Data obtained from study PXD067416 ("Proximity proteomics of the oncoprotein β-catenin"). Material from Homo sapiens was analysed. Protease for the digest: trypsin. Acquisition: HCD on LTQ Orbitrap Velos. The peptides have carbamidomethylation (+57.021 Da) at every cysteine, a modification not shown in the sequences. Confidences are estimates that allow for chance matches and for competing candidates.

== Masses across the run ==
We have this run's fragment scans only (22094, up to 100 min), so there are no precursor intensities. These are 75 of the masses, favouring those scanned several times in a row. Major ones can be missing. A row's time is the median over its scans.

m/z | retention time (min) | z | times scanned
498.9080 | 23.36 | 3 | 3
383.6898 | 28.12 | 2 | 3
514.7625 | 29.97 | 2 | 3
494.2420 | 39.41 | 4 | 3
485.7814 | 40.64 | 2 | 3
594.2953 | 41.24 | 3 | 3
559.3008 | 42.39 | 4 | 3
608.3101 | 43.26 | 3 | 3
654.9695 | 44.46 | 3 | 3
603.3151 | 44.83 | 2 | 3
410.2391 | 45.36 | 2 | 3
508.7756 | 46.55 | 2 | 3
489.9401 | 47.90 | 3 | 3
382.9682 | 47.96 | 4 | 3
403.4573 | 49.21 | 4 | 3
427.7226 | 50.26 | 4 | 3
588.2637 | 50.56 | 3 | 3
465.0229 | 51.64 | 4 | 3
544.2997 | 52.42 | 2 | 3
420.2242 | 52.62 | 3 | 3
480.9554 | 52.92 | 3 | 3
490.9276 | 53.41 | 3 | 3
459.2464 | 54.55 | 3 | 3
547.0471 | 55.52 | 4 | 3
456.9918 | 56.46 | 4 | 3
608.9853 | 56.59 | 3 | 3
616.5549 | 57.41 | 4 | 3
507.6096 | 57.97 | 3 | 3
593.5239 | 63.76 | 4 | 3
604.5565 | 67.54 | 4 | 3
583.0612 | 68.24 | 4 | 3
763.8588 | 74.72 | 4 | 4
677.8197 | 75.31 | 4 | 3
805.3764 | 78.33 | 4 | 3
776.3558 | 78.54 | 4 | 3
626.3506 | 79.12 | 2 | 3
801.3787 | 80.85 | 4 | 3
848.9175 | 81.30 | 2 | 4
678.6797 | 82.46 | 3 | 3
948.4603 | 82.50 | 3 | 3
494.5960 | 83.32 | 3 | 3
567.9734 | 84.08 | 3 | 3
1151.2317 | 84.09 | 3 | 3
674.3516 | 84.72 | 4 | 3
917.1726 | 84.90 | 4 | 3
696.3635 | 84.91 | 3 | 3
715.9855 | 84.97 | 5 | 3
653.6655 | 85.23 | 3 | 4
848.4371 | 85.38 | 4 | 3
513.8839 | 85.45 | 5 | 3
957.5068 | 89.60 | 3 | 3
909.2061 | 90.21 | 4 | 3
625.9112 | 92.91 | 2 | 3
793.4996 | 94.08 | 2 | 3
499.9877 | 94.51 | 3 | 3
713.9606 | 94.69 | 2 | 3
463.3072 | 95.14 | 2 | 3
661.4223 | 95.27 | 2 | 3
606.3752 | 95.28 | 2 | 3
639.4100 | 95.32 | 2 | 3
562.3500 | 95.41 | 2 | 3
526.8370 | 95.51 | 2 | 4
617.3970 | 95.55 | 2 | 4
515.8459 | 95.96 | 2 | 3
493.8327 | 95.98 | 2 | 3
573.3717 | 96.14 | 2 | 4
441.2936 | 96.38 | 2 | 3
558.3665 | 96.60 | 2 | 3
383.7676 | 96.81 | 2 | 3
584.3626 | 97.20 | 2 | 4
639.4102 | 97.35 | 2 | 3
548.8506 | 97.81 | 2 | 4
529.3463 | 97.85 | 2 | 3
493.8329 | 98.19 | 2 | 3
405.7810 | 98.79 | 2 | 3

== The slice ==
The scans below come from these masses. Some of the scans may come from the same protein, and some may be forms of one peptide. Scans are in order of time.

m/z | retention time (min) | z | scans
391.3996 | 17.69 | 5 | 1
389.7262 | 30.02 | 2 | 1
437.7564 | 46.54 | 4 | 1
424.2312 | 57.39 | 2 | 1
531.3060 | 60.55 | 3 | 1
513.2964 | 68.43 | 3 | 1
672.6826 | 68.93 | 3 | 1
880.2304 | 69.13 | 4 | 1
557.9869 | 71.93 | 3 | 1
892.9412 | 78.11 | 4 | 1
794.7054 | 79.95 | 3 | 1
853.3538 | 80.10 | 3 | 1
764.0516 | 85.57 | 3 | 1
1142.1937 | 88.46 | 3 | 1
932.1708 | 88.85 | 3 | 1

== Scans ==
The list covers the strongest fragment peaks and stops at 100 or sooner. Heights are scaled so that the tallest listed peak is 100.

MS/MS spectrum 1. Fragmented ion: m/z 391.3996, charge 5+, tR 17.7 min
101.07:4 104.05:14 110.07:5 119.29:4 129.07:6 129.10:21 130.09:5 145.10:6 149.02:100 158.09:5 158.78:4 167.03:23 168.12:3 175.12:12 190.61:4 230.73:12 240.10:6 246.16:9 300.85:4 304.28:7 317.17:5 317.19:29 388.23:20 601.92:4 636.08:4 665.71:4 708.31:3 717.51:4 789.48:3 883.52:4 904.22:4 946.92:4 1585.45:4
Peak identities:
y1 +R	175.12
y2 +A	246.16
y3 +A	317.19
y4 +A	388.23
y1-NH3	158.09
b2-NH3	240.10
a1	101.07
M immonium	104.05
H immonium	110.07
Top candidate: QQELKDVGHRDQMAAAR
Probability correct: 90%
Protein: Catenin alpha-1 (CTNNA1, P35221)

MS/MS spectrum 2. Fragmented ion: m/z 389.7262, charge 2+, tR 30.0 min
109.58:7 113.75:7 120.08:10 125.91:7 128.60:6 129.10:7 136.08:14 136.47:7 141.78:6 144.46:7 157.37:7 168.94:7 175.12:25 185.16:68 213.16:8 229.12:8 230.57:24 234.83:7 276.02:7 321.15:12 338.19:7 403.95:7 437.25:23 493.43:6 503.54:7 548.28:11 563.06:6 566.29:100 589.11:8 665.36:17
Peak identities:
y5	566.29
y6 +V	665.36
b2 +IV	213.16
y1-H2O	129.10
y5-H2O	548.28
a2	185.16
F immonium	120.08
Top candidate: IVGTFNK
Probability correct: 30%
Not ruled out: another sequence or form 70%
Protein: A disintegrin and metalloproteinase with thrombospondin motifs 5 (ADAMTS5, Q9UNA0), if the peptide is right

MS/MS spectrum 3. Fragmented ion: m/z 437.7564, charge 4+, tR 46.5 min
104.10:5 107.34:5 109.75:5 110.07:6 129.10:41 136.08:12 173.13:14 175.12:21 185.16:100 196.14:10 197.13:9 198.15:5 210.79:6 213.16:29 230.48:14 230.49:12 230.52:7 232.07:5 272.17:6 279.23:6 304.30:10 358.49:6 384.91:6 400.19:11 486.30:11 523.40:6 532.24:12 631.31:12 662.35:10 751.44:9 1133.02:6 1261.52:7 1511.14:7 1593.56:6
Peak identities:
y1 +R	175.12
y6	751.44
y13²⁺	662.35
b2 +LV	213.16
a2	185.16
Top candidate: LVLVGDGGTGKTTFVKR
Probability correct: 90%
Protein: GTP-binding nuclear protein Ran (RAN, P62826)

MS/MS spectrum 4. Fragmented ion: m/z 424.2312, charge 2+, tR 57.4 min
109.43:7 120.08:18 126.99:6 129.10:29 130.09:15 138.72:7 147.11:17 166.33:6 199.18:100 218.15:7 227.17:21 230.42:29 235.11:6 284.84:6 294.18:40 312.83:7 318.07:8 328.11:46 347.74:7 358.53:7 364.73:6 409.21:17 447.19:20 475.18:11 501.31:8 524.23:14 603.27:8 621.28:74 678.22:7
Peak identities:
y1 +K	147.11
y2 +F	294.18
y3 +D	409.21
y4 +D	524.23
y5 +P	621.28
b2 +LL	227.17
y1-H2O	129.10
y1-NH3	130.09
a2	199.18
int(PDD)	328.11
int(PDDF)	475.18
F immonium	120.08
Top candidate: LLPDDFK
Probability correct: 98%
Protein: Zinc finger FYVE domain-containing protein 16 (ZFYVE16, Q7Z3T8) (or a close relative)

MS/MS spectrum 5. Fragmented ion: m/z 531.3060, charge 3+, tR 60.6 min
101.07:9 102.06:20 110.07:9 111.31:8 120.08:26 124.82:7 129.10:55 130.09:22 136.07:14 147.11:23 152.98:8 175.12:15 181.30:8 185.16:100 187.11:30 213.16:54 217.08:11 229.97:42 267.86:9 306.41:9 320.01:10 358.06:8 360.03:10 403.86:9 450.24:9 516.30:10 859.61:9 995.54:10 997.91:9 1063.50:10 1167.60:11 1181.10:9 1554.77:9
Peak identities:
y1 +K	147.11
y10	995.54
y12 +GD	1167.60
b2 +LV	213.16
y1-H2O	129.10
y1-NH3	130.09
a2	185.16
F immonium	120.08
Top candidate: LVLVGDGGTGKTTFVK
Probability correct: 90%
Protein: GTP-binding nuclear protein Ran (RAN, P62826)

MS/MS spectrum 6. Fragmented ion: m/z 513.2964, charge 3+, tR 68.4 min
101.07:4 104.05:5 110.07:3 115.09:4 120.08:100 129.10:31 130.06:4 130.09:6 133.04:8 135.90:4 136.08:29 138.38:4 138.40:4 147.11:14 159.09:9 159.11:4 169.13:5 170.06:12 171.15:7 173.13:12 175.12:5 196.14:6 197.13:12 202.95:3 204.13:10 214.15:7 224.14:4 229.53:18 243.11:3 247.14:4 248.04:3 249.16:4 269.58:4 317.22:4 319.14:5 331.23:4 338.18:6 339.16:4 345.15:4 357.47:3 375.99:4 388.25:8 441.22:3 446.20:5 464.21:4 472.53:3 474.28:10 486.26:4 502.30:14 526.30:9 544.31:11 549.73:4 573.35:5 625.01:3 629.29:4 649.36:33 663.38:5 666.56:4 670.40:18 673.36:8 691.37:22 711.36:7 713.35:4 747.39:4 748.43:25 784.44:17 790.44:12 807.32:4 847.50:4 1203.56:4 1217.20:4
Peak identities:
y1 +K	147.11
y3 +AL	331.23
y4 +G	388.25
y5 +N	502.30
y6 +F	649.36
y7 +V	748.43
y8 +V	847.50
b6	544.31
b7 +F	691.37
b8 +V	790.44
y1-H2O	129.10
y1-NH3	130.09
b6-H2O	526.30
b7-H2O	673.36
a7	663.38
int(NGA)	243.11
int(FV)	247.14
int(FNG)	319.14
F immonium	120.08
Top candidate: KVTGASFVVFNGALK
Probability correct: 99%
Protein: Zinc finger FYVE domain-containing protein 16 (ZFYVE16, Q7Z3T8)

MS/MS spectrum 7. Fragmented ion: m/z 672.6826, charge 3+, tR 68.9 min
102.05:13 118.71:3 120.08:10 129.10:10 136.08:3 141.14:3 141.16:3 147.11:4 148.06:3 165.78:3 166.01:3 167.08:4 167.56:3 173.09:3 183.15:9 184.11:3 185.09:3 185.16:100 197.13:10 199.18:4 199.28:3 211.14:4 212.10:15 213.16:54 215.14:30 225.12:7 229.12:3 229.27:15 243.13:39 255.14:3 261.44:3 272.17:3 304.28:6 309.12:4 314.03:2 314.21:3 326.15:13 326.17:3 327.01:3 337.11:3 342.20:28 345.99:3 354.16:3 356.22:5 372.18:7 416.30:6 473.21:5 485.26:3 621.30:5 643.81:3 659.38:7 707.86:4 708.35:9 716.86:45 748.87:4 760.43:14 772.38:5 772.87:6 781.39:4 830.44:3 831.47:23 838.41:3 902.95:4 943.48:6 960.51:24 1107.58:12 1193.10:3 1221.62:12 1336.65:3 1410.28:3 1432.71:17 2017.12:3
Peak identities:
y1 +K	147.11
y3 +LR	416.30
y5 +NE	659.38
y6 +T	760.43
y7 +A	831.47
y8 +E	960.51
y9 +F	1107.58
y10 +N	1221.62
y12 +PN	1432.71
y12²⁺	716.86
y13²⁺ +E	781.39
b2 +VL	213.16
b3 +E	342.20
y1-H2O	129.10
y8-NH3	943.48
y12-H2O²⁺	707.86
y12-NH3²⁺	708.35
y13-H2O²⁺	772.38
y13-NH3²⁺	772.87
a2	185.16
a3	314.21
int(AT)	173.09
int(PN-CO)	184.11
int(PN)	212.10
int(LE-CO)	215.14
int(LE-H2O)	225.12
int(LE)	243.13
int(PNN)	326.15
int(ELE-H2O)	354.16
int(LEL)	356.22
int(ELE)	372.18
int(PNNF)	473.21
int(LELE)	485.26
E immonium	102.05
F immonium	120.08
Top candidate: VLELEPNNFEATNELRK
Probability correct: 99%
Protein: RNA polymerase II-associated protein 3 (RPAP3, Q9H6T3)

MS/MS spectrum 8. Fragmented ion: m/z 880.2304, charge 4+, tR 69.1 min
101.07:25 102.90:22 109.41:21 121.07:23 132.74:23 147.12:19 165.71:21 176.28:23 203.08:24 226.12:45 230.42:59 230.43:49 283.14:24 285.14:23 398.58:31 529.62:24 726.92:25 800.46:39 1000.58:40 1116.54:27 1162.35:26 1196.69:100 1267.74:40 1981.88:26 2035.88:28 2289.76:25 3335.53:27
Peak identities:
y8	800.46
y10 +TV	1000.58
y12 +PV	1196.69
y13 +A	1267.74
y15²⁺ +GK	726.92
int(PAG)	226.12
int(GPQ)	283.14
Q immonium	101.07
Top candidate: VTGPQATTGTPLVTMRPASQAGKAPVTVTSLPAGVR
Probability correct: 60%
Not ruled out: another sequence or form 40%
Protein: Host cell factor 1 (HCFC1, P51610), if the peptide is right

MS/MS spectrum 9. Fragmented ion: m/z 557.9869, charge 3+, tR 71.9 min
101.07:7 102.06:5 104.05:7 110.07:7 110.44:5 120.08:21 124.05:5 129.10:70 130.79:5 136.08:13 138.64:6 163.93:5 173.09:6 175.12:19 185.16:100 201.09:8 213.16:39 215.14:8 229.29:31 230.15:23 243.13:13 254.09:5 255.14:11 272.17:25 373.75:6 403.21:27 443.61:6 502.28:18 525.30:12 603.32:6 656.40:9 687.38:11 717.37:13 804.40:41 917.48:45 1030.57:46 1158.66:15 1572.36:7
Peak identities:
y1 +R	175.12
y2 +P	272.17
y3 +M	403.21
y4 +V	502.28
y5 +T	603.32
y6 +N	717.37
y7 +S	804.40
y8 +L	917.48
y9 +L	1030.57
y10 +K	1158.66
b2 +VL	213.16
y2-NH3	255.14
a2	185.16
int(AT)	173.09
int(EA)	201.09
int(LE-CO)	215.14
int(TK)	230.15
int(LE)	243.13
E immonium	102.06
M immonium	104.05
Top candidate: VLEATKLLSNTVMPR
Probability correct: 99%
Protein: Catenin alpha-1 (CTNNA1, P35221)

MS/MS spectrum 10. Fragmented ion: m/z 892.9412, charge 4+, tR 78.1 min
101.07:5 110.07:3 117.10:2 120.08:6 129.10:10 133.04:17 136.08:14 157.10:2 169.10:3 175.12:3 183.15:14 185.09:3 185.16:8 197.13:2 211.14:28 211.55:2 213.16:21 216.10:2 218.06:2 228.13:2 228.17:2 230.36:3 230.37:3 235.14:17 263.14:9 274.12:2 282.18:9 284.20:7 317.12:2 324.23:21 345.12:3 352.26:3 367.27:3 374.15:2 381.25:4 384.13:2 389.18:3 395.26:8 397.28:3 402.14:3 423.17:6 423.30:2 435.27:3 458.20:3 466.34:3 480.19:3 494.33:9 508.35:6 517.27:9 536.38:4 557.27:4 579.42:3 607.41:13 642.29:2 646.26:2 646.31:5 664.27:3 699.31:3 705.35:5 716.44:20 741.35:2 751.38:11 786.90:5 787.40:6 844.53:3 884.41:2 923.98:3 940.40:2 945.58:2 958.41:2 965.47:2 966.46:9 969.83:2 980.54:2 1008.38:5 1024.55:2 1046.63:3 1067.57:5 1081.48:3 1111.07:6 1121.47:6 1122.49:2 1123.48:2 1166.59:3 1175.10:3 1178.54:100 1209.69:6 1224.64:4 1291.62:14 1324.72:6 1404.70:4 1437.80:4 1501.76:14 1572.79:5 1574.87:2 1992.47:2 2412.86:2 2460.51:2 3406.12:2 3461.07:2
Peak identities:
y1 +R	175.12
y3 +IF	435.27
y6 +PAI	716.44
y7 +K	844.53
y7³⁺	282.18
y8 +T	945.58
y9 +T	1046.63
y10 +Y	1209.69
y11 +D	1324.72
y12 +I	1437.80
y13 +H	1574.87
y16²⁺ +SNA	923.98
y17²⁺ +L	980.54
y19²⁺ +SS	1067.57
y20²⁺ +S	1111.07
y21²⁺ +Q	1175.10
y22²⁺ +V	1224.64
y25²⁺ +SCL	1404.70
y29⁴⁺	787.40
b2 +VY	263.14
b3 +C	423.17
b4 +G	480.19
b6 +PS	664.27
b9 +PSC	1008.38
b10 +L	1121.47
y21-NH3²⁺	1166.59
b6-H2O	646.26
a2	235.14
int(PSC)	345.12
int(PAII)	395.26
int(CGPS)	402.14
int(PSCL)	458.20
int(PSCLV)	557.27
int(PSPSCL)	642.29
Q immonium	101.07
H immonium	110.07
F immonium	120.08
C(cam) immonium	133.04
Y immonium	136.08
Top candidate: VYCGPSPSCLVQSSSLSNAHIDYTTKPAIIFR
Probability correct: 99%
Protein: Host cell factor 1 (HCFC1, P51610)
Likely co-fragmented peptide: VLAPILPDNFSTPTGSR [z=2] - b2 213.16, b3 284.20, b4 381.25, b5 494.33, y5 517.27, b6 607.41, y7 705.35, y9 966.46, y10 1081.48, y11 1178.54, y12 1291.62, y14 1501.76, y15 1572.79

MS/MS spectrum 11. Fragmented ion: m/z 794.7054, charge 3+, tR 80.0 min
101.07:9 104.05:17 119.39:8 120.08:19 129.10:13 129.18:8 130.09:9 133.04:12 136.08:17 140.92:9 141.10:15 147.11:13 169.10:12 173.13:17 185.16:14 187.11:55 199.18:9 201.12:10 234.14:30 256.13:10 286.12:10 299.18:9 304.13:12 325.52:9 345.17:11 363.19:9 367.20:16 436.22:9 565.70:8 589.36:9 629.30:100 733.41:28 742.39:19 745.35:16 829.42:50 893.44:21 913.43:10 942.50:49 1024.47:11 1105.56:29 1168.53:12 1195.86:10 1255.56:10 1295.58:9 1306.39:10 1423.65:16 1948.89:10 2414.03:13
Peak identities:
y1 +K	147.11
y2 +S	234.14
y3 +E	363.19
y5 +LI	589.36
y7 +GS	733.41
y8 +C	893.44
y9 +M	1024.47
y11 +GS	1168.53
y12 +S	1255.56
y14 +PA	1423.65
y1-H2O	129.10
y1-NH3	130.09
y3-H2O	345.17
a2	187.11
int(PAS)	256.13
M immonium	104.05
C(cam) immonium	133.04
Top candidate: DVPSSLSCLPASGSMCGSLIESK
Probability correct: 90%
Protein: Zinc finger FYVE domain-containing protein 16 (ZFYVE16, Q7Z3T8)

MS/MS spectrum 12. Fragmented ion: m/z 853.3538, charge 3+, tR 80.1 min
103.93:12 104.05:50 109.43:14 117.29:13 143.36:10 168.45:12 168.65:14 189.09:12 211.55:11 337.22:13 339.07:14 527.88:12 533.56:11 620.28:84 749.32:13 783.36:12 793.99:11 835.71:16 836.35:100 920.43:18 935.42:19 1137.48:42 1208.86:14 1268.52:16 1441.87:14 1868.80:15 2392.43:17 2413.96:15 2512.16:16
Peak identities:
y5	620.28
y6 +E	749.32
y7 +S	836.35
y8 +V	935.42
y10 +SD	1137.48
y11 +M	1268.52
b2 +TS	189.09
M immonium	104.05
Top candidate: TSVSDFSGYTNMMSDVSEPCSTR
Probability correct: 90%
Protein: Zinc finger protein 281 (ZNF281, Q9Y2X9)

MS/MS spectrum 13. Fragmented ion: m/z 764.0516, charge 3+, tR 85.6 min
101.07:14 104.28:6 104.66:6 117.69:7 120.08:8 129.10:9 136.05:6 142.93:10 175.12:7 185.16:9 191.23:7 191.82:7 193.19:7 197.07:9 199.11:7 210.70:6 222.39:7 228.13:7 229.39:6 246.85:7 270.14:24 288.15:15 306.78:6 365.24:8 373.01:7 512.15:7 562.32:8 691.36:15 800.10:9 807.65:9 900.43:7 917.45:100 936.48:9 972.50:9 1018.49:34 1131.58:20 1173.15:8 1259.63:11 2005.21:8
Peak identities:
y1 +R	175.12
y6	691.36
y8 +PE	917.45
y9 +T	1018.49
y10 +I	1131.58
y11 +Q	1259.63
b3 +SSI	288.15
y8-NH3	900.43
b3-H2O	270.14
int(TP)	199.11
int(VQ)	228.13
Q immonium	101.07
Top candidate: SSIVEDGLMVQITPETMNGLR
Probability correct: 90%
Protein: Zinc finger FYVE domain-containing protein 16 (ZFYVE16, Q7Z3T8)

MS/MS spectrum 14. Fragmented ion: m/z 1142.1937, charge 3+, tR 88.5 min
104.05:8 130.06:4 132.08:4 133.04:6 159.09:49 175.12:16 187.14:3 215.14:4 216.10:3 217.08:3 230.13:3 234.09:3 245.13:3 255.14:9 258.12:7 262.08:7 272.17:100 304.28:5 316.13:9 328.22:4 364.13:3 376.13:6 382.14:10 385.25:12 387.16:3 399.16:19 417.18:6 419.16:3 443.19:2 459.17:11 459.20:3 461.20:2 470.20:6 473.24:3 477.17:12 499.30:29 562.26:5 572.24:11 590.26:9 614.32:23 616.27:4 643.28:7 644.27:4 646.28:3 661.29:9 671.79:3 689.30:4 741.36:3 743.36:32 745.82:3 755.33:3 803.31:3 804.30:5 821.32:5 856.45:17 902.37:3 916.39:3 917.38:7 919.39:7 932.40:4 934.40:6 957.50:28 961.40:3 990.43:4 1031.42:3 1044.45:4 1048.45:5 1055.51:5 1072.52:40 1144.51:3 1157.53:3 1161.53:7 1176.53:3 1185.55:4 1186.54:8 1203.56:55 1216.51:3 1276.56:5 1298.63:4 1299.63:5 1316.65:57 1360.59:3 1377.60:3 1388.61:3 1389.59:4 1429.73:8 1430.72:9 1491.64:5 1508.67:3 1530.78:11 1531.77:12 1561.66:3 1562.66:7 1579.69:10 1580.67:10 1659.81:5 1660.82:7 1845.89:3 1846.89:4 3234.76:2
Peak identities:
y1 +R	175.12
y2 +P	272.17
y3 +I	385.25
y4 +N	499.30
y5 +D	614.32
y6 +E	743.36
y7 +L	856.45
y8 +T	957.50
y9 +D	1072.52
y10 +M	1203.56
y11 +L	1316.65
y12 +I	1429.73
y13 +T	1530.78
y14 +E	1659.81
y15 +W	1845.89
b2 +CT	262.08
b3 +N	376.13
b4 +T	477.17
b5 +L	590.26
b6 +A	661.29
b7 +C	821.32
b8 +L	934.40
b9 +N	1048.45
b10 +L	1161.53
b11 +D	1276.56
b12 +T	1377.60
b14 +MA	1579.69
y2-NH3	255.14
y10-H2O	1185.55
y10-NH3	1186.54
y11-H2O	1298.63
b4-H2O	459.17
b5-H2O	572.24
b6-H2O	643.28
b6-NH3	644.27
b7-H2O	803.31
b7-NH3	804.30
b8-H2O	916.39
b8-NH3	917.38
b9-NH3	1031.42
b10-NH3	1144.51
b12-NH3	1360.59
b14-NH3	1562.66
a1	133.04
a2	234.09
a5	562.26
int(TL-CO)	187.14
int(TL)	215.14
int(TN)	216.10
int(DT)	217.08
int(AW-CO)	230.13
int(LM)	245.13
int(AW)	258.12
int(WE)	316.13
int(TIL)	328.22
int(AWE)	387.16
int(WET-H2O)	399.16
int(WET)	417.18
int(DTMA)	419.16
int(ACLN)	459.20
int(LDTM)	461.20
int(ILMD)	473.24
M immonium	104.05
W immonium	159.09
y11-H2O 13C	1299.63
y12 13C	1430.72
y13 13C	1531.77
y14 13C	1660.82
y15 13C	1846.89
Top candidate: CTNTLACLNLDTMAWETILMDTLEDNIPR
Probability correct: 99%
Protein: Host cell factor 1 (HCFC1, P51610)

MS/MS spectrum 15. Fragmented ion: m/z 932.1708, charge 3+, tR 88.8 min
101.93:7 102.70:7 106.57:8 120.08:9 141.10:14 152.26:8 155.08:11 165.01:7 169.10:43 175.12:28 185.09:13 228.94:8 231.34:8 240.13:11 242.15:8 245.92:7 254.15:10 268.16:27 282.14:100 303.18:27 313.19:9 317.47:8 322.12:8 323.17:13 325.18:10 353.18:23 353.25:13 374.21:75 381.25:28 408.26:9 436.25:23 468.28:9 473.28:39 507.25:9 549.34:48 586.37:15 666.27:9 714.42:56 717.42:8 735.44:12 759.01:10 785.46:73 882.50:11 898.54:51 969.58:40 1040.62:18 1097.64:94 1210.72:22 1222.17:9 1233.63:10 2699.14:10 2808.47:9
Peak identities:
y1 +R	175.12
y2 +Q	303.18
y3 +A	374.21
y4 +V	473.28
y5 +L	586.37
y6 +Q	714.42
y7 +A	785.46
y8 +L	898.54
y9 +A	969.58
y10 +A	1040.62
y11 +G	1097.64
y12 +L	1210.72
b2 +[Acetyl]-AA	185.09
b3 +P	282.14
b4 +A	353.18
b6 +PG	507.25
a3	254.15
a4	325.18
int(AP-CO)	141.10
int(PG)	155.08
int(AP)	169.10
int(APA)	240.13
int(QL)	242.15
int(PGL)	268.16
int(LAQ)	313.19
int(PAPG)	323.17
int(PGLI)	381.25
int(PAPGL)	436.25
int(PAPGLI)	549.34
F immonium	120.08
Top candidate: [Acetyl]-AAPAPGLISVFSSSQELGAALAQLVAQR
Probability correct: 99%
Protein: 6-phosphogluconolactonase (PGLS, O95336)

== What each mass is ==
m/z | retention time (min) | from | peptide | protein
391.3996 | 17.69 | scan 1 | QQELKDVGHRDQMAAAR | CTNNA1
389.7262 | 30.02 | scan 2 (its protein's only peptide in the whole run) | IVGTFNK (only a guess) | ADAMTS5, if the peptide is right (rests on one peptide)
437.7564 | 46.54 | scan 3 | LVLVGDGGTGKTTFVKR | RAN
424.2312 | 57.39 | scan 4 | LLPDDFK | ZFYVE16 (or a close relative)
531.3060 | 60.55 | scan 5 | LVLVGDGGTGKTTFVK | RAN
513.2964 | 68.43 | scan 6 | KVTGASFVVFNGALK | ZFYVE16
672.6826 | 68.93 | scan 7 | VLELEPNNFEATNELRK | RPAP3
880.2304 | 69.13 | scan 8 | VTGPQATTGTPLVTMRPASQAGKAPVTVTSLPAGVR (uncertain) | HCFC1, if the peptide is right
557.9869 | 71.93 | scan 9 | VLEATKLLSNTVMPR | CTNNA1
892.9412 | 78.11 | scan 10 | VYCGPSPSCLVQSSSLSNAHIDYTTKPAIIFR | HCFC1
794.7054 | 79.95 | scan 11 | DVPSSLSCLPASGSMCGSLIESK | ZFYVE16
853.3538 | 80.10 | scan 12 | TSVSDFSGYTNMMSDVSEPCSTR | ZNF281
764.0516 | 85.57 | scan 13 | SSIVEDGLMVQITPETMNGLR | ZFYVE16
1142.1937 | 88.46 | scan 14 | CTNTLACLNLDTMAWETILMDTLEDNIPR | HCFC1
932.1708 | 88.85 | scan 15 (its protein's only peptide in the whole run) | [Acetyl]-AAPAPGLISVFSSSQELGAALAQLVAQR | PGLS (rests on one peptide)

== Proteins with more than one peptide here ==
- Scans 1 and 9: 2 peptides of Catenin alpha-1 (CTNNA1, P35221). These scans cover residues 195-211 and 572-586 of its 906 residues.
- Scans 3 and 5: 2 peptides of GTP-binding nuclear protein Ran (RAN, P62826). These scans cover residues 13-29 of its 216 residues.
- Scans 4, 6, 11 and 13: 4 peptides of Zinc finger FYVE domain-containing protein 16 (ZFYVE16, Q7Z3T8). These scans cover residues 149-155, 370-392, 1314-1328 and 1337-1357 of its 1539 residues. 1 of the peptides could also come from a close relative.
- Scans 10 and 14: 2 peptides of Host cell factor 1 (HCFC1, P51610). These scans cover residues 292-320 and 1951-1982 of its 2035 residues. Scan 8 may belong here too.